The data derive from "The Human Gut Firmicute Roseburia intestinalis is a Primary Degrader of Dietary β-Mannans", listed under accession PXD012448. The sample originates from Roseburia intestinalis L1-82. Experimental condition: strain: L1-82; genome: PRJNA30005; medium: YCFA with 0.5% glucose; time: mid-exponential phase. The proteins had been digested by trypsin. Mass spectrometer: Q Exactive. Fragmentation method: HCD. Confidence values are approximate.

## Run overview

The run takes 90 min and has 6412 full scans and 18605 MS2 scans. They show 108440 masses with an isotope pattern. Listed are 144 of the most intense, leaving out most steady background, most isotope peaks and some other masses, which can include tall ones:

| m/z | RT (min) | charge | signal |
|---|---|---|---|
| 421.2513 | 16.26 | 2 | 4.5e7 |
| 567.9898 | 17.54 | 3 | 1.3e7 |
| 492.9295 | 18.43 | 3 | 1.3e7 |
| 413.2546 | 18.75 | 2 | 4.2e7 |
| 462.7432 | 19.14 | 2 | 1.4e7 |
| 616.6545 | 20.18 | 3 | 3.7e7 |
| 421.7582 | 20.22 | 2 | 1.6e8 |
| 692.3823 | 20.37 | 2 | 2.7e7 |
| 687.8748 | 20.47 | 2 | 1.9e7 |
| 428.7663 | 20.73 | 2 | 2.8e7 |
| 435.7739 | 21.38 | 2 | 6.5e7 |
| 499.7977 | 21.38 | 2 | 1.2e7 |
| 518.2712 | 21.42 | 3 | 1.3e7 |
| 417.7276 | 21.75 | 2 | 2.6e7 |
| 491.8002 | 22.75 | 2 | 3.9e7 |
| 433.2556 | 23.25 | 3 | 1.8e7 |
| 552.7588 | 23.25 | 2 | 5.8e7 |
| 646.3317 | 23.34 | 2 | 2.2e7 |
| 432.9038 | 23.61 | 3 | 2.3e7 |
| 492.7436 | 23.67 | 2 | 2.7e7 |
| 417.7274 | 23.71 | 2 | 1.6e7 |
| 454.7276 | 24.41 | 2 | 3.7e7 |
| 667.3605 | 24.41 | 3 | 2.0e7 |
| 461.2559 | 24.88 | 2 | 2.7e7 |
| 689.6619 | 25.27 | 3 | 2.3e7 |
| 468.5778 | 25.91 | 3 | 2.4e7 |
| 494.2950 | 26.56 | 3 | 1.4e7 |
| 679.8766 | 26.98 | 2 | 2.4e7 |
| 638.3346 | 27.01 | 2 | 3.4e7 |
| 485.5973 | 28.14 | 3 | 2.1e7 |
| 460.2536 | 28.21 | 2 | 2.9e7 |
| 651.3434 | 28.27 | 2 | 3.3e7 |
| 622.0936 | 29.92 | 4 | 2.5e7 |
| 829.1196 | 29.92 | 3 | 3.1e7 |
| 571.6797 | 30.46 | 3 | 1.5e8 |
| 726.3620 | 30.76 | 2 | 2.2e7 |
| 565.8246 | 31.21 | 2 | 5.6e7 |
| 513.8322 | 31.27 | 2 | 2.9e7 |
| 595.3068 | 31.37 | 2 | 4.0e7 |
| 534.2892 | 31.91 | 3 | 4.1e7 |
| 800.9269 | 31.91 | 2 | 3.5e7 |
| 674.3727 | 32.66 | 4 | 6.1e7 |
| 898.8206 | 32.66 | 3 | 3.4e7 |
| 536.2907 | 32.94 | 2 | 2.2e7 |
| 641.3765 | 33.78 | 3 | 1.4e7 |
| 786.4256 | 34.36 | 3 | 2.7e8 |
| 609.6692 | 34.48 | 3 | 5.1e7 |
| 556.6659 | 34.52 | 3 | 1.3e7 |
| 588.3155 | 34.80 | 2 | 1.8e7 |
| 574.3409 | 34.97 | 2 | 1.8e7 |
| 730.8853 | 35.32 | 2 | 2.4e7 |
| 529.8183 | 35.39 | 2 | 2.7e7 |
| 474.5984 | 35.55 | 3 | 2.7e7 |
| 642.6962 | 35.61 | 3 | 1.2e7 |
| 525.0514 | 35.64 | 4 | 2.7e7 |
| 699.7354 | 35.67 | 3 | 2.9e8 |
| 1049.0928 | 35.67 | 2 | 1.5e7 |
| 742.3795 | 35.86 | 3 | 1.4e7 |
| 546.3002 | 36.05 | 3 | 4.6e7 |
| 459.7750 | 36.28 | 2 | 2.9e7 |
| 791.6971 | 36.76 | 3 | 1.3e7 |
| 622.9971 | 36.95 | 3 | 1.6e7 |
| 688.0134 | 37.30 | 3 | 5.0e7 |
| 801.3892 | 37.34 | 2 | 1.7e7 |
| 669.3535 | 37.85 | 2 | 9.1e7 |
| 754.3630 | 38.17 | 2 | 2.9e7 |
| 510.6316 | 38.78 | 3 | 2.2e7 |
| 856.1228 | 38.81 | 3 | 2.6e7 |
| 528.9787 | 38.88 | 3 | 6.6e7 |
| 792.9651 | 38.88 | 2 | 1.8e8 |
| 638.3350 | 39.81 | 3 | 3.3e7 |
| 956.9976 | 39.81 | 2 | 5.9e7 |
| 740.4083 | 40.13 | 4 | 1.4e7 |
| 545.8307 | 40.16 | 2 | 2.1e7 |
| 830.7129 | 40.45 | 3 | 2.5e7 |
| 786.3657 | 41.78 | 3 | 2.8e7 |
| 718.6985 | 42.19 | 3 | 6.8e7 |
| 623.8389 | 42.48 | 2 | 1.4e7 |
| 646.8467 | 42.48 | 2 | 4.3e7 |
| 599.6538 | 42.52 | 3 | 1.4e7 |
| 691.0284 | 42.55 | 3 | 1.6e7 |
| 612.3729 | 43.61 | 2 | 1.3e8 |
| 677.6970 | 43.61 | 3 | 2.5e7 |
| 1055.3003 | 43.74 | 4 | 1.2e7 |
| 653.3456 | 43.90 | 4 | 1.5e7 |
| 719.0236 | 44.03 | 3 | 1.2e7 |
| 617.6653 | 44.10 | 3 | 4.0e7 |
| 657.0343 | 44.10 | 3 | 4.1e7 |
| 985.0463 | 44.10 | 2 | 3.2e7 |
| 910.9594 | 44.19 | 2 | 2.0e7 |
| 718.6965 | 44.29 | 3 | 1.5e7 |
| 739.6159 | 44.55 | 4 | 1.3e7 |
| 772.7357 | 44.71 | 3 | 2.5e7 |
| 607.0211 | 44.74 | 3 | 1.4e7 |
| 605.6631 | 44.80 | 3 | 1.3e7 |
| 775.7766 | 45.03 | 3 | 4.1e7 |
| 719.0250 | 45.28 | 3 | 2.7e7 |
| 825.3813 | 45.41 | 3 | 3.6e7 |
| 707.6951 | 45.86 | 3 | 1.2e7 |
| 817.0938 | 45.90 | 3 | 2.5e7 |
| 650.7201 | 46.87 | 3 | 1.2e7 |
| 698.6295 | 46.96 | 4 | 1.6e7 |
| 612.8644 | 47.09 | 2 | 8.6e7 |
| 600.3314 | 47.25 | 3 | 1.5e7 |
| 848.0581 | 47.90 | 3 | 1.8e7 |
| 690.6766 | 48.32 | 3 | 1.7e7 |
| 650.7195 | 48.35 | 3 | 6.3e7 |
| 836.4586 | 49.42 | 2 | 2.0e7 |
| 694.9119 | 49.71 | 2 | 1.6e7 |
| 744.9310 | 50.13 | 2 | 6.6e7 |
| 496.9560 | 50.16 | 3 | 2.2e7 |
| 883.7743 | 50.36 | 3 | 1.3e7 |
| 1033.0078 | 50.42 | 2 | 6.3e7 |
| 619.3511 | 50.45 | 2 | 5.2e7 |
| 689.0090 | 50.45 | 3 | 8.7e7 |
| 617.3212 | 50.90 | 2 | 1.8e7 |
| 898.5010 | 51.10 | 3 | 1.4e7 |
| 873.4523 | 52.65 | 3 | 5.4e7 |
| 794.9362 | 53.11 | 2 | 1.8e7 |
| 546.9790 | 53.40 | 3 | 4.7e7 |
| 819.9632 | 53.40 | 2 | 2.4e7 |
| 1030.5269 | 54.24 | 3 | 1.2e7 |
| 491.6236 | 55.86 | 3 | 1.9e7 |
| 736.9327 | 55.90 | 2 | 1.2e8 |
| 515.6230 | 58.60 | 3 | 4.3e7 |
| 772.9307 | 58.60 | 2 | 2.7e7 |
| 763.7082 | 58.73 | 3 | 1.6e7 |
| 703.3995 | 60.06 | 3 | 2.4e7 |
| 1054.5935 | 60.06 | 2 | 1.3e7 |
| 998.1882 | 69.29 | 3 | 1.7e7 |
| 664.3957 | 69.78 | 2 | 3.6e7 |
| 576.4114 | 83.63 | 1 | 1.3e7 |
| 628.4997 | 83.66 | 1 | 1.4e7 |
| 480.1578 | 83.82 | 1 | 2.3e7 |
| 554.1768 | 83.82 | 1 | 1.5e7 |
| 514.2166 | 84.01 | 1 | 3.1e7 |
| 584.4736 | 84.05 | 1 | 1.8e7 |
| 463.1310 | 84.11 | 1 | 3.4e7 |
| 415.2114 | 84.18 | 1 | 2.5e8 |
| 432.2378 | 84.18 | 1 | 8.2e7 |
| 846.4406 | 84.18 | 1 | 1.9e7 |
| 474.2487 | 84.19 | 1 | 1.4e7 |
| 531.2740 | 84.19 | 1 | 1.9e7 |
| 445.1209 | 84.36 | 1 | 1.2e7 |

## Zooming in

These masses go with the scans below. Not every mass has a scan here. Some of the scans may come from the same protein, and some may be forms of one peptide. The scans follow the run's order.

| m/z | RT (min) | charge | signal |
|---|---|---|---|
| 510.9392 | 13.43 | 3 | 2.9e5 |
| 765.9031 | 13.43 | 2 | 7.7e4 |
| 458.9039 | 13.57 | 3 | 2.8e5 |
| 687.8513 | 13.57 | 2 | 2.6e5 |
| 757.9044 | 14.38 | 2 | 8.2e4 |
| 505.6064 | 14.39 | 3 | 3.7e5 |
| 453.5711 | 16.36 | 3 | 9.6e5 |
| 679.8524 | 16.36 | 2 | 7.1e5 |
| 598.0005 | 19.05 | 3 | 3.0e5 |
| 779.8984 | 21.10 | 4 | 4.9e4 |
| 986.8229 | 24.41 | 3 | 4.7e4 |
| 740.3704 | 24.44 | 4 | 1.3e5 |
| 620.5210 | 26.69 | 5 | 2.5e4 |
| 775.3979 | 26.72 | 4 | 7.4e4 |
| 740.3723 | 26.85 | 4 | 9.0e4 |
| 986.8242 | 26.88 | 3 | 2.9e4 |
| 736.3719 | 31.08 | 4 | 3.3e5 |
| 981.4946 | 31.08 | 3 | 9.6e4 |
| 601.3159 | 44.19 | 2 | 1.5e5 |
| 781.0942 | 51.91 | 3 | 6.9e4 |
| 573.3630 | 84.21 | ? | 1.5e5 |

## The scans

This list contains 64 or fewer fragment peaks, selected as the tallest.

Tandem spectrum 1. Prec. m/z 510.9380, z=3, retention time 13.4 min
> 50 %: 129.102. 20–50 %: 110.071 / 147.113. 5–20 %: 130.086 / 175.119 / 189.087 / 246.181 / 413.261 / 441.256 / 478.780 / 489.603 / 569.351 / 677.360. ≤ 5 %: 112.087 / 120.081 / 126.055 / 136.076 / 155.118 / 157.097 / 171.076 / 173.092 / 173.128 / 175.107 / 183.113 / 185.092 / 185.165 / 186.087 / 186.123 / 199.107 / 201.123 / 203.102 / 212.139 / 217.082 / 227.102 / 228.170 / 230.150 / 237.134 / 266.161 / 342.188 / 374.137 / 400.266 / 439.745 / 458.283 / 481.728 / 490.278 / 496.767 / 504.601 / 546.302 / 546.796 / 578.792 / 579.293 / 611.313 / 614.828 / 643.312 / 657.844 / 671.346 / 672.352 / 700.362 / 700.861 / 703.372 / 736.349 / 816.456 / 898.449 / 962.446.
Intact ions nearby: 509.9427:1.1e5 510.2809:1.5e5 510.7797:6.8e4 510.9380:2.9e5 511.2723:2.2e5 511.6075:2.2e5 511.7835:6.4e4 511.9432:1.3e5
Interpretation: RANVKPEM(+15.99)VDEVK (prob. 0.99)
Protein: Acetyl-CoA acetyltransferase (ROSINTL182_05039, C7G582)
Peaks accounted for: immonium R-NH3 112.087 | y1-H2O 129.102 | y1-NH3 130.086 | y1 147.113 | y2-H2O 228.170 | y2 246.181 | b3 342.188 | internal PEM(+15.99) 374.137 | a4 413.261 | b4 441.256 | y8 2+ 481.728 | precursor-CH4SO 3+ 489.603 | b5 569.351 | b10 2+ 578.792 | b10 2+ 13C 579.293 | b11 2+ 643.312 | y6-CH4SO 672.352 | y6 736.349 | y8-CH4SO 898.449 | y8 962.446

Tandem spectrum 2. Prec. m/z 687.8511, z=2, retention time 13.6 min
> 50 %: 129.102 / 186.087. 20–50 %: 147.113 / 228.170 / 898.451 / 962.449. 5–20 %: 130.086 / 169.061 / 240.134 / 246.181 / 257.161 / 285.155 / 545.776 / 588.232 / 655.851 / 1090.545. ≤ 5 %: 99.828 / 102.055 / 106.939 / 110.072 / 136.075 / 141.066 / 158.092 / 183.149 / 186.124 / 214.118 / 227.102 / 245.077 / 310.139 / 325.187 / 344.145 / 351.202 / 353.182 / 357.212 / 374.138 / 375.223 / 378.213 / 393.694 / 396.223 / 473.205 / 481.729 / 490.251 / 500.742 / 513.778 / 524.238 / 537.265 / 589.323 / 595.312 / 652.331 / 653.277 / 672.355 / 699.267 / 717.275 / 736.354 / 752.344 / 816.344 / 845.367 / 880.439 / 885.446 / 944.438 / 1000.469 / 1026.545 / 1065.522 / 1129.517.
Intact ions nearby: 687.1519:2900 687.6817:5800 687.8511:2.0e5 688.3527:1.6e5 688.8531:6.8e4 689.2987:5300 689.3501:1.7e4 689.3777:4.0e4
Relative to scan 1, the neutral mass is about 156.10 Da lighter. The peaks in common include scan 1's y1, y2, y6, y8 and y8 2+. Shifted by that mass, divided by the ion's charge: scan 1's b3 to 186.087 (b2 here), b4 to 285.155 (b3 here), b10 2+ to 500.742 (b9 2+ here).
Interpretation: ANVKPEM(+15.99)VDEVK (prob. 0.99)
Protein: Acetyl-CoA acetyltransferase (ROSINTL182_05039, C7G582)
Peaks accounted for: immonium E 102.055 | y1-H2O 129.102 | y1-NH3 130.086 | y1 147.113 | a2 158.092 | b2-NH3 169.061 | b2 186.087 | internal NV-CO 186.124 | internal NV 214.118 | internal PE 227.102 | y2-H2O 228.170 | internal DE 245.077 | y2 246.181 | a3 257.161 | b3 285.155 | internal VDE 344.145 | y3-H2O 357.212 | internal PEM(+15.99) 374.138 | y3 375.223 | b7 2+ 393.694 | b4-NH3 396.223 | internal PEM(+15.99)V 473.205 | y8 2+ 481.729 | y4 490.251 | b9 2+ 500.742 | y9-CH4SO 2+ 513.778 | y9-NH3 2+ 537.265 | y9 2+ 545.776 | internal PEM(+15.99)VD 588.232 | y5 589.323 | y10 2+ 595.312 | y11 2+ 652.331 | precursor-CH4SO 2+ 655.851 | y6-CH4SO 672.355 | internal PEM(+15.99)VDE 717.275 | y6 736.354 | b8 885.446 | y8-CH4SO 898.451 | y8-H2O 944.438 | y8 962.449 | b9 1000.469 | y9-CH4SO 1026.545 | b10-CH4SO 1065.522 | y9 1090.545 | b10 1129.517

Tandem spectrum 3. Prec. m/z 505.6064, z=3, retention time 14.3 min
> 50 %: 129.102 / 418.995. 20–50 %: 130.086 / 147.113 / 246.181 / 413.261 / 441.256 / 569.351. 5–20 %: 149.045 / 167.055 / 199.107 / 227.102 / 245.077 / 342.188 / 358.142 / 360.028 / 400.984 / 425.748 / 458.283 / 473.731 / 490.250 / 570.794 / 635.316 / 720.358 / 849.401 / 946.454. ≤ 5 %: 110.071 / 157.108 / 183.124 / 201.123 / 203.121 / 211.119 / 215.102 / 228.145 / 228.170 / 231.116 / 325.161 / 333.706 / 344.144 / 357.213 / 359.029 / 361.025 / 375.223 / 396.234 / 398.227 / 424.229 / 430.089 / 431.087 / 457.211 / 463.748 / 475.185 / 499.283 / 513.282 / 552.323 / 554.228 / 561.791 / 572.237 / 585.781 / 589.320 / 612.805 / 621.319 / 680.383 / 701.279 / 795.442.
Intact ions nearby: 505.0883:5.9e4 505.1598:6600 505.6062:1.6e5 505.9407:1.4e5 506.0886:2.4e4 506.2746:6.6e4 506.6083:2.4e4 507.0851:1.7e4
Relative to scan 1, this peptide measures about 15.99 Da lighter. Recurring here: that scan's b3, b4, b5, y1 and y2. Shifted by that mass, divided by the ion's charge: scan 1's b10 2+ to 570.794, b11 2+ to 635.316, y6 to 720.358, y8 to 946.454, y8 2+ to 473.731.
Interpretation: RANVKPEMVDEVK (prob. 0.99)
Protein: Acetyl-CoA acetyltransferase (ROSINTL182_05039, C7G582)
Peaks accounted for: y1-H2O 129.102 | y1-NH3 130.086 | y1 147.113 | internal PE-CO 199.107 | internal MV-CO 203.121 | b2-NH3 211.119 | internal VD 215.102 | internal PE 227.102 | b2 228.145 | y2-H2O 228.170 | internal MV 231.116 | internal DE 245.077 | y2 246.181 | b3-NH3 325.161 | b6 2+ 333.706 | b3 342.188 | internal VDE 344.144 | y3-H2O 357.213 | internal PEM 358.142 | y3 375.223 | b7 2+ 398.227 | a4 413.261 | b4-NH3 424.229 | b4 441.256 | internal PEMV 457.211 | b8 2+ 463.748 | y8 2+ 473.731 | internal EMVD 475.185 | y4 490.250 | b9 2+ 513.282 | b5-NH3 552.323 | b10-H2O 2+ 561.791 | b5 569.351 | b10 2+ 570.794 | internal PEMVD 572.237 | y5 589.320 | b11 2+ 635.316 | internal PEMVDE 701.279 | y6 720.358 | b7 795.442 | y7 849.401 | y8 946.454

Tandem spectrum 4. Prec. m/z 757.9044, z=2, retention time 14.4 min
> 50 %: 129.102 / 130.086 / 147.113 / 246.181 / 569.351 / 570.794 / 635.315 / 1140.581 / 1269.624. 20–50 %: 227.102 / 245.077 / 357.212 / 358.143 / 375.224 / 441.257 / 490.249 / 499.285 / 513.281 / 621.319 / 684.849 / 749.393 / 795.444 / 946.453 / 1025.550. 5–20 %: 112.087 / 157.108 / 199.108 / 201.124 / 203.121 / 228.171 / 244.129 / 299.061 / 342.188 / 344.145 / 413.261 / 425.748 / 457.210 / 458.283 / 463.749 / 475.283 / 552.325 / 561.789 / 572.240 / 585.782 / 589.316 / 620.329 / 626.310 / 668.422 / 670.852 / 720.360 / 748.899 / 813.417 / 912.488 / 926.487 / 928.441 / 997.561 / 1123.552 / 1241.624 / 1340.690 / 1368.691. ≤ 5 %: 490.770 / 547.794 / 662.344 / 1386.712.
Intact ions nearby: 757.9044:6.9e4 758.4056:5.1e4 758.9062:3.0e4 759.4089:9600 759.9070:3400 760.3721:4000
The same neutral mass as scan 3, at another charge and at about the same time. The peaks in common include that scan's b11 2+, y1, y2, y3, y4, y5, y6 and y8.
Interpretation: RANVKPEMVDEVK (prob. 0.99)
Protein: Acetyl-CoA acetyltransferase (ROSINTL182_05039, C7G582)
Peaks accounted for: immonium R-NH3 112.087 | y1-H2O 129.102 | y1-NH3 130.086 | y1 147.113 | internal PE-CO 199.108 | internal PE 227.102 | y2-H2O 228.171 | internal DE 245.077 | y2 246.181 | b3 342.188 | internal VDE 344.145 | y3-H2O 357.212 | internal PEM 358.143 | y3 375.224 | a4 413.261 | b4 441.257 | internal PEMV 457.210 | b8 2+ 463.749 | y4 490.249 | b9 2+ 513.281 | b5-NH3 552.325 | b10-H2O 2+ 561.789 | b5 569.351 | b10 2+ 570.794 | internal PEMVD 572.240 | y5 589.316 | b11-H2O 2+ 626.310 | b11 2+ 635.315 | y12-H2O 2+ 670.852 | b12 2+ 684.849 | y6 720.360 | precursor-H2O 2+ 748.899 | precursor-NH3 2+ 749.393 | b7 795.444 | b8 926.487 | y8-H2O 928.441 | y8 946.453 | a9 997.561 | b9 1025.550 | b10-NH3 1123.552 | b10 1140.581 | a11 1241.624 | b11 1269.624 | y12-H2O 1340.690 | b12 1368.691

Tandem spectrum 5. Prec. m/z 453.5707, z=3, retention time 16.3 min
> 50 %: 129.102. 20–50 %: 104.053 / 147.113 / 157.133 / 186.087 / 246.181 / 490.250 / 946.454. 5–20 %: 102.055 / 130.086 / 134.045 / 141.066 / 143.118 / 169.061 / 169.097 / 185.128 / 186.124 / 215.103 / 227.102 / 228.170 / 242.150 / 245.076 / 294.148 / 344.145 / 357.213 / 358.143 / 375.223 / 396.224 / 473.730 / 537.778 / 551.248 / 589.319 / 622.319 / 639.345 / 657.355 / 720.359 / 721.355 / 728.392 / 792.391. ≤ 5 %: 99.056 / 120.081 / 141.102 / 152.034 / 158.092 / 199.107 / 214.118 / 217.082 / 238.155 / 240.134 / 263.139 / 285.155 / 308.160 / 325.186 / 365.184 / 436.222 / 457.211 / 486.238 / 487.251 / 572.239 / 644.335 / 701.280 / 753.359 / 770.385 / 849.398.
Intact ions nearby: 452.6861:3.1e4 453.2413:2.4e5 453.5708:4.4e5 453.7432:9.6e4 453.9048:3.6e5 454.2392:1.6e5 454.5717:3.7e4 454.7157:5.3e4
Compared with scan 2, this peptide measures about 16.00 Da lighter. The peaks in common include scan 2's b2, b3, y1, y2, y3, y4 and y5. Moved by the same mass, divided by the ion's charge: that scan's y6 to 720.359, y8 to 946.454, y8 2+ to 473.730, y9 2+ to 537.778, y11 2+ to 644.335.
Interpretation: ANVKPEMVDEVK (prob. 0.99)
Protein: Acetyl-CoA acetyltransferase (ROSINTL182_05039, C7G582)
Peaks accounted for: immonium E 102.055 | immonium M 104.053 | y1-H2O 129.102 | y1-NH3 130.086 | y1 147.113 | a2 158.092 | b2-NH3 169.061 | b2 186.087 | internal NV-CO 186.124 | internal PE-CO 199.107 | internal NV 214.118 | internal VD 215.103 | internal DE-CO 217.082 | internal PE 227.102 | y2-H2O 228.170 | internal DE 245.076 | y2 246.181 | b3 285.155 | internal VDE 344.145 | y3-H2O 357.213 | internal PEM 358.143 | y3 375.223 | b4-NH3 396.224 | internal PEMV 457.211 | y8 2+ 473.730 | internal KPEM 486.238 | y4 490.250 | y9 2+ 537.778 | internal PEMVD 572.239 | y5 589.319 | b6-NH3 622.319 | b6 639.345 | y11 2+ 644.335 | internal PEMVDE 701.280 | y6 720.359 | b7-NH3 753.359 | b7 770.385 | y7 849.398 | y8 946.454

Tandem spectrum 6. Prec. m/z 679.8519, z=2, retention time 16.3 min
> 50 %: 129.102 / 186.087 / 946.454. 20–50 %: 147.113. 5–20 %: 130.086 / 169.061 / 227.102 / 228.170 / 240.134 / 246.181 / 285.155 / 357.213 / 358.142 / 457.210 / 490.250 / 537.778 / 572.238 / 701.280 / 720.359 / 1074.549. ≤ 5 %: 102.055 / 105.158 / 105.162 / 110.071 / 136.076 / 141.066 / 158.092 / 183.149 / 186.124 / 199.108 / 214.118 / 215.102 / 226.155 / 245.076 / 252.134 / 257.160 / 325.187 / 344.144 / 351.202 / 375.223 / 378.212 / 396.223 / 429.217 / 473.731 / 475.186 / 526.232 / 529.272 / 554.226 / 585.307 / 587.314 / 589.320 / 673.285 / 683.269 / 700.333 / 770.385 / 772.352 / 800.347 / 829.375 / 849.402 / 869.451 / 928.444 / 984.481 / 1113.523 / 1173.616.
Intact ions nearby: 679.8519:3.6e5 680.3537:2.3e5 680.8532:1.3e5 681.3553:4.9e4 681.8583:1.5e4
Same neutral mass as scan 5, in a different charge state and at about the same time. The peaks in common include scan 5's y3, y4, y5, y6, y7, y8, y8 2+ and y9 2+.
Interpretation: ANVKPEMVDEVK (prob. 0.99)
Protein: Acetyl-CoA acetyltransferase (ROSINTL182_05039, C7G582)
Peaks accounted for: immonium E 102.055 | y1-H2O 129.102 | y1-NH3 130.086 | y1 147.113 | a2 158.092 | b2-NH3 169.061 | b2 186.087 | internal NV-CO 186.124 | internal PE-CO 199.108 | internal NV 214.118 | internal VD 215.102 | internal KP 226.155 | internal PE 227.102 | y2-H2O 228.170 | internal DE 245.076 | y2 246.181 | a3 257.160 | b3 285.155 | internal VDE 344.144 | y3-H2O 357.213 | internal PEM 358.142 | y3 375.223 | b4-NH3 396.223 | internal PEMV 457.210 | y8 2+ 473.731 | internal EMVD 475.186 | y4 490.250 | y9 2+ 537.778 | internal PEMVD 572.238 | y10 2+ 587.314 | y5 589.320 | internal PEMVDE 701.280 | y6 720.359 | b7 770.385 | y7 849.402 | b8 869.451 | y8-H2O 928.444 | y8 946.454 | b9 984.481 | y9 1074.549 | b10 1113.523 | y10 1173.616

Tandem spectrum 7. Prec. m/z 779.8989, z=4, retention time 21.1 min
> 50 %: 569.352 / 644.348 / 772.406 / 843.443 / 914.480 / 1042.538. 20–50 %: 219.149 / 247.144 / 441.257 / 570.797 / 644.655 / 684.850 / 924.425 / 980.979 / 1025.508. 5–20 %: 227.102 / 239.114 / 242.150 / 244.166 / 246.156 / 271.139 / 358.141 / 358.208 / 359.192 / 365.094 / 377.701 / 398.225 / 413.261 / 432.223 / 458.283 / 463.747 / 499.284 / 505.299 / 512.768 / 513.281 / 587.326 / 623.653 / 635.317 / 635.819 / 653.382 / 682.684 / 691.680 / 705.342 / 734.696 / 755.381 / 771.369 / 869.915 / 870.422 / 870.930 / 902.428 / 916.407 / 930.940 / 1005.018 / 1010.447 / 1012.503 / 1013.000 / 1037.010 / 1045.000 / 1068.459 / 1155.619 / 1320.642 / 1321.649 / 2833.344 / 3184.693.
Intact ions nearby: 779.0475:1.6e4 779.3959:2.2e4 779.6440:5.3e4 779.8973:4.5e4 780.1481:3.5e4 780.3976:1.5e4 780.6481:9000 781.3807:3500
Interpretation: RANVKPEMVDEVKM(+15.99)GC(+57.02)VIQAAQGQNVAR at M+2 (prob. 0.99)
Protein: Acetyl-CoA acetyltransferase (ROSINTL182_05039, C7G582)
Peaks accounted for: internal PE 227.102 | internal IQ 242.150 | y2 246.156 | internal QAA 271.139 | internal PEM 358.141 | internal M(+15.99)GC(+57.02) 365.094 | b7 2+ 398.225 | a4 413.261 | b4 441.257 | b8 2+ 463.747 | b9 2+ 513.281 | b5 569.352 | b10 2+ 570.797 | y5 587.326 | b11 2+ 635.317 | b11 2+ 13C 635.819 | y6 644.348 | b12 2+ 684.850 | b18 3+ 691.680 | y7-NH3 755.381 | y7 772.406 | y8 843.443 | y9 914.480 | b16 2+ 930.940 | y10-NH3 1025.508 | b18 2+ 1037.010 | y10 1042.538 | y11 1155.619

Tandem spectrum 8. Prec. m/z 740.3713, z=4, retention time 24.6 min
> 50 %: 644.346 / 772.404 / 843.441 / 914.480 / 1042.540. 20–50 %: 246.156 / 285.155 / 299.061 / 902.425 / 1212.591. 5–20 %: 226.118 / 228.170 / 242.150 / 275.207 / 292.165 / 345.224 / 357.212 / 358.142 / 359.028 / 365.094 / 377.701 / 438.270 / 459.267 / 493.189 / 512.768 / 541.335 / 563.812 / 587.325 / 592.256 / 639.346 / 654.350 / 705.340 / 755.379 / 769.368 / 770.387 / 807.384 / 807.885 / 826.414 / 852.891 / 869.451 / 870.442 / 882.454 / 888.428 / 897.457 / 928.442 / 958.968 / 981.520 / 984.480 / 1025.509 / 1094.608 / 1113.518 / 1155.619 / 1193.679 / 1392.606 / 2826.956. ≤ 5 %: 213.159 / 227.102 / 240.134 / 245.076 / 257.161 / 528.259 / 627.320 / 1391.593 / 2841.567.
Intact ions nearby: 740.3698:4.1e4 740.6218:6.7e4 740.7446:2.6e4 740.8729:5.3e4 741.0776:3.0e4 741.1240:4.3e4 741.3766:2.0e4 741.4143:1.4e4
Relative to scan 5, this peptide measures about 1599.77 Da heavier. Recurring here: scan 5's b3, b6 and b7.
Interpretation: ANVKPEMVDEVKM(+15.99)GC(+57.02)VIQAAQGQNVAR (prob. 0.99)
Protein: Acetyl-CoA acetyltransferase (ROSINTL182_05039, C7G582)
Peaks accounted for: internal VI 213.159 | internal PE 227.102 | internal VK 228.170 | internal IQ 242.150 | internal DE 245.076 | y2 246.156 | a3 257.161 | b3 285.155 | y3 345.224 | internal EVK 357.212 | internal PEM 358.142 | internal M(+15.99)GC(+57.02) 365.094 | y4 459.267 | internal KM(+15.99)GC(+57.02) 493.189 | y5 587.325 | y6-NH3 627.320 | b6 639.346 | y6 644.346 | y7-NH3 755.379 | b7 770.387 | y7 772.404 | y8-NH3 826.414 | y8 843.441 | b15 2+ 852.891 | b8 869.451 | y9-NH3 897.457 | b16 2+ 902.425 | y9 914.480 | b17 2+ 958.968 | b9 984.480 | y10-NH3 1025.509 | y10 1042.540 | b10 1113.518 | y11 1155.619 | b11 1212.591

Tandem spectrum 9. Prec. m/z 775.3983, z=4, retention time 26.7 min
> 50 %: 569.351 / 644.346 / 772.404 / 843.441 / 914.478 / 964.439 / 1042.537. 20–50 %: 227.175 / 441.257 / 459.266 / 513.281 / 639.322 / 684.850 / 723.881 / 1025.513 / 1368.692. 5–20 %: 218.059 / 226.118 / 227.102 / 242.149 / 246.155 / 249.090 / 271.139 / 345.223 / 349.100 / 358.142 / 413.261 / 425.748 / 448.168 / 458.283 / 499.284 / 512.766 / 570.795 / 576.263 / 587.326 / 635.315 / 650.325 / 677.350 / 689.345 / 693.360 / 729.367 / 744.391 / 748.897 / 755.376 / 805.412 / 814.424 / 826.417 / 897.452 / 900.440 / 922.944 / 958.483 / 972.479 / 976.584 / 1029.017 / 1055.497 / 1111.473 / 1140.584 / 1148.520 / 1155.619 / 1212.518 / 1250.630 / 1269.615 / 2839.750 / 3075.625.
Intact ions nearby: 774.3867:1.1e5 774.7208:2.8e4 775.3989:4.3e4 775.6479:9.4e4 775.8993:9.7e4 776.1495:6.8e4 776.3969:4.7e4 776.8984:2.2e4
Compared with scan 3, the neutral mass is about 1583.77 Da heavier. Shared peaks include that scan's b4, b5, b9 2+, b10 2+ and b11 2+.
Interpretation: RANVKPEMVDEVKMGC(+57.02)VIQAAQGQNVAR (prob. 0.99)
Protein: Acetyl-CoA acetyltransferase (ROSINTL182_05039, C7G582)
Peaks accounted for: internal GC(+57.02) 218.059 | internal PE 227.102 | internal IQ 242.149 | y2 246.155 | internal QAA 271.139 | y3 345.223 | internal MGC(+57.02) 349.100 | internal PEM 358.142 | a4 413.261 | b4 441.257 | internal MGC(+57.02)V 448.168 | y4 459.266 | b9 2+ 513.281 | b5 569.351 | b10 2+ 570.795 | y5 587.326 | b11 2+ 635.315 | y6 644.346 | b12 2+ 684.850 | b13 2+ 748.897 | y7-NH3 755.376 | y7 772.404 | b14-H2O 2+ 805.412 | b14 2+ 814.424 | y8-NH3 826.417 | y8 843.441 | y9-NH3 897.452 | y9 914.478 | b16 2+ 922.944 | b17 2+ 972.479 | y10-NH3 1025.513 | b18 2+ 1029.017 | y10 1042.537 | b10 1140.584 | y11 1155.619 | b11 1269.615 | b12 1368.692

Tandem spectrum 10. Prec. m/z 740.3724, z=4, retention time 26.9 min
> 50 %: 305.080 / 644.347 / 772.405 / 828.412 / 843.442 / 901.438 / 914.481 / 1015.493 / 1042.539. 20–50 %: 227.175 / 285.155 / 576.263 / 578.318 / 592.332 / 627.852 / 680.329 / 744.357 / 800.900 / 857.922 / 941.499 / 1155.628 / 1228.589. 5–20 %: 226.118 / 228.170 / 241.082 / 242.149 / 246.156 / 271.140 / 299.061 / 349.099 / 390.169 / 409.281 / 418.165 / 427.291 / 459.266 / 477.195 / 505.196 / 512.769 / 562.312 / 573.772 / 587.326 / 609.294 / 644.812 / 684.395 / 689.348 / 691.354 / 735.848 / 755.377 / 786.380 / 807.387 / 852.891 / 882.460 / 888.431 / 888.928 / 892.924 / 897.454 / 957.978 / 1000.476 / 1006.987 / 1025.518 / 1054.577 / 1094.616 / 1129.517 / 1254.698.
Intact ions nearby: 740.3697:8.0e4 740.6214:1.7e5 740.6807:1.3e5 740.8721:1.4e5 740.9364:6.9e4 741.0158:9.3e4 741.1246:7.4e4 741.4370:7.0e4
Same precursor as scan 8, but 2 min later. A modification may sit on another residue here, which would move the fragments between the two sites. Shared peaks include scan 8's y4, y5, y6, y7, y8, y9, y10 and y11.
Interpretation: ANVKPEM(+15.99)VDEVKMGC(+57.02)VIQAAQGQNVAR (prob. 0.99)
Protein: Acetyl-CoA acetyltransferase (ROSINTL182_05039, C7G582)
Peaks accounted for: internal VK 228.170 | internal IQ 242.149 | y2 246.156 | internal QAA 271.140 | b3 285.155 | internal MGC(+57.02) 349.099 | y4 459.266 | internal KMGC(+57.02) 477.195 | y11 2+ 578.318 | y5 587.326 | y12 2+ 627.852 | y6 644.347 | b13-NH3 2+ 735.848 | y7-NH3 755.377 | y7 772.405 | b7 786.380 | y8 843.442 | b15 2+ 852.891 | y9-NH3 897.454 | y9 914.481 | b9 1000.476 | y10-NH3 1025.518 | y10 1042.539 | b10 1129.517 | y11 1155.628 | b11 1228.589 | y12 1254.698
Apparently also in the isolation window: ILVTLLHEMQKR [z=2] - b2 227.175 | b4 427.291 | y4 562.312 | y5 691.354 | y6 828.412 | y7 941.499 | y8 1054.577

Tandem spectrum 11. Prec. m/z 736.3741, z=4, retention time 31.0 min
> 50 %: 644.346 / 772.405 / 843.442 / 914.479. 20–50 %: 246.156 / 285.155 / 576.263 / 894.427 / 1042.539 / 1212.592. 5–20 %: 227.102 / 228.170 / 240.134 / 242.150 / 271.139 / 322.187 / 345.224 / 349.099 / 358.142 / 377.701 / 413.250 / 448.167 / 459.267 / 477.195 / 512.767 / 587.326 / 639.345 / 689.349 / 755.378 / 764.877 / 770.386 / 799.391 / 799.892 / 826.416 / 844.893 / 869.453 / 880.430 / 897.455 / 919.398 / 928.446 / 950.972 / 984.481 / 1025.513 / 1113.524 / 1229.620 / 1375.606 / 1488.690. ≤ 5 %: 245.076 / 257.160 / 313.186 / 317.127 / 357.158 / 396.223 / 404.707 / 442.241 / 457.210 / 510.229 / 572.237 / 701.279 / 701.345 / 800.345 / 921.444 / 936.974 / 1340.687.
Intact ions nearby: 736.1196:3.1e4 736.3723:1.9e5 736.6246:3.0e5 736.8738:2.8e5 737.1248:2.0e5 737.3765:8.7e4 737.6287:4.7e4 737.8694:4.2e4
Relative to scan 8, this peptide measures about 15.99 Da lighter. Shared peaks include that scan's y3, y4, y5, y6, y7, y8, y9 and y10. Moved by the same mass, divided by the ion's charge: scan 8's b15 2+ to 844.893, b16 2+ to 894.427, b17 2+ to 950.972.
Interpretation: ANVKPEMVDEVKMGC(+57.02)VIQAAQGQNVAR (prob. 0.99)
Protein: Acetyl-CoA acetyltransferase (ROSINTL182_05039, C7G582)
Peaks accounted for: internal PE 227.102 | internal VK 228.170 | internal IQ 242.150 | internal DE 245.076 | y2 246.156 | a3 257.160 | internal QAA 271.139 | b3 285.155 | internal IQA 313.186 | internal GC(+57.02)V 317.127 | y3 345.224 | internal MGC(+57.02) 349.099 | internal PEM 358.142 | b4-NH3 396.223 | b4 413.250 | y4-NH3 442.241 | internal MGC(+57.02)V 448.167 | internal PEMV 457.210 | y4 459.267 | internal KMGC(+57.02) 477.195 | internal PEMVD 572.237 | y5 587.326 | b6 639.345 | y6 644.346 | internal PEMVDE 701.279 | y7-NH3 755.378 | b14 2+ 764.877 | b7 770.386 | y7 772.405 | y8-NH3 826.416 | y8 843.442 | b15 2+ 844.893 | b8 869.453 | b16 2+ 894.427 | y9-NH3 897.455 | y9 914.479 | b17 2+ 950.972 | b9 984.481 | y10-NH3 1025.513 | y10 1042.539 | b10 1113.524 | b11 1212.592 | b12 1340.687

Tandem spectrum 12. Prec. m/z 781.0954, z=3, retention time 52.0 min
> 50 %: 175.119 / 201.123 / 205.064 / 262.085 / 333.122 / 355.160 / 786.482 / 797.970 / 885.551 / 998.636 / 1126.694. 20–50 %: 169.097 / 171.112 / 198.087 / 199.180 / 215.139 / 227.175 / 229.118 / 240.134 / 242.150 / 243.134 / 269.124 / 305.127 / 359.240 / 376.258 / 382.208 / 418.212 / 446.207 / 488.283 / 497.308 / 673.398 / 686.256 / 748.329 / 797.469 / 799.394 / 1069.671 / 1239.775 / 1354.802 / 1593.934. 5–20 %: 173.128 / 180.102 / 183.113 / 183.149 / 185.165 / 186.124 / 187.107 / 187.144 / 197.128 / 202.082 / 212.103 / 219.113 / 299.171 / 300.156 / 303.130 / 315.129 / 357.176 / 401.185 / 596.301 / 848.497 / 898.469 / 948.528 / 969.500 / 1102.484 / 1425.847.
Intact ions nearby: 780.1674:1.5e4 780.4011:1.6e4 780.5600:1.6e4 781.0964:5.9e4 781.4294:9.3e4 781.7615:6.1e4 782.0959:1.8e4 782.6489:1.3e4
Interpretation: M(+15.99)GGALSNTPAADLGAIVIK(+57.02)EALR (prob. 0.90)
Protein: Acetyl-CoA acetyltransferase (ROSINTL182_05039, C7G582)
Peaks accounted for: internal PA 169.097 | internal LG 171.112 | internal LS-CO 173.128 | y1 175.119 | internal LS-H2O 183.113 | b3-CH4SO 198.087 | internal LS 201.123 | internal SN 202.082 | b2 205.064 | internal DL 229.118 | internal PAA 240.134 | internal GAL 242.150 | b3 262.085 | b4-CH4SO 269.124 | internal GGAL 299.171 | internal ADL 300.156 | internal SNT 303.130 | a4 305.127 | b4 333.122 | internal PAAD 355.160 | internal ADLG 357.176 | y3 359.240 | b5-CH4SO 382.208 | a5 418.212 | b5 446.207 | y4 488.283 | y5 673.398 | b8 748.329 | y6 786.482 | y15 2+ 797.469 | y15 2+ 13C 797.970 | y7 885.551 | y18 2+ 948.528 | y8 998.636 | y9 1069.671 | b12 1102.484 | y10 1126.694 | y11 1239.775 | y12 1354.802 | y13 1425.847 | y15 1593.934

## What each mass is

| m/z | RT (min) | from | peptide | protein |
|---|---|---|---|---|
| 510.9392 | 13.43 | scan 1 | RANVKPEM(+15.99)VDEVK | Acetyl-CoA acetyltransferase (C7G582) |
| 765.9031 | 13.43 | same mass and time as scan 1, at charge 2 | RANVKPEM(+15.99)VDEVK | Acetyl-CoA acetyltransferase (C7G582) |
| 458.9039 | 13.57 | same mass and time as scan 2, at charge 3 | ANVKPEM(+15.99)VDEVK | Acetyl-CoA acetyltransferase (C7G582) |
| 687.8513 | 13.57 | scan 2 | ANVKPEM(+15.99)VDEVK | Acetyl-CoA acetyltransferase (C7G582) |
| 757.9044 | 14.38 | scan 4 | RANVKPEMVDEVK | Acetyl-CoA acetyltransferase (C7G582) |
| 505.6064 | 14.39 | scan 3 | RANVKPEMVDEVK | Acetyl-CoA acetyltransferase (C7G582) |
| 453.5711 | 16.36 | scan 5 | ANVKPEMVDEVK | Acetyl-CoA acetyltransferase (C7G582) |
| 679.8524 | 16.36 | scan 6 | ANVKPEMVDEVK | Acetyl-CoA acetyltransferase (C7G582) |
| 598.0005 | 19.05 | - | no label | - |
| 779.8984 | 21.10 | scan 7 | RANVKPEMVDEVKM(+15.99)GC(+57.02)VIQAAQGQNVAR at M+2 | Acetyl-CoA acetyltransferase (C7G582) |
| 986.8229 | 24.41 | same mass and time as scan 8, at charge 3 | ANVKPEMVDEVKM(+15.99)GC(+57.02)VIQAAQGQNVAR | Acetyl-CoA acetyltransferase (C7G582) |
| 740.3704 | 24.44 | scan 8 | ANVKPEMVDEVKM(+15.99)GC(+57.02)VIQAAQGQNVAR | Acetyl-CoA acetyltransferase (C7G582) |
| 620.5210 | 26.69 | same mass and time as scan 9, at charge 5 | RANVKPEMVDEVKMGC(+57.02)VIQAAQGQNVAR | Acetyl-CoA acetyltransferase (C7G582) |
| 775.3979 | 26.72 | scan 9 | RANVKPEMVDEVKMGC(+57.02)VIQAAQGQNVAR | Acetyl-CoA acetyltransferase (C7G582) |
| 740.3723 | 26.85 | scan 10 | ANVKPEM(+15.99)VDEVKMGC(+57.02)VIQAAQGQNVAR | Acetyl-CoA acetyltransferase (C7G582) |
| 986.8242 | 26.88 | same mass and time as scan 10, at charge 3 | ANVKPEM(+15.99)VDEVKMGC(+57.02)VIQAAQGQNVAR | Acetyl-CoA acetyltransferase (C7G582) |
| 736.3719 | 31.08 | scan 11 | ANVKPEMVDEVKMGC(+57.02)VIQAAQGQNVAR | Acetyl-CoA acetyltransferase (C7G582) |
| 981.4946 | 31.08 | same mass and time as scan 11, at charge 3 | ANVKPEMVDEVKMGC(+57.02)VIQAAQGQNVAR | Acetyl-CoA acetyltransferase (C7G582) |
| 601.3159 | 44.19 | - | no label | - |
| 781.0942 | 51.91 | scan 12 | M(+15.99)GGALSNTPAADLGAIVIK(+57.02)EALR | Acetyl-CoA acetyltransferase (C7G582) |
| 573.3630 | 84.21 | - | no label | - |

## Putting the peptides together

- Scans 1, 2, 3, 4, 5, 6, 7, 8, 9, 10, 11 and 12: 5 peptides of Acetyl-CoA acetyltransferase (ROSINTL182_05039, C7G582). These scans cover residues 24-74 of its 399 residues.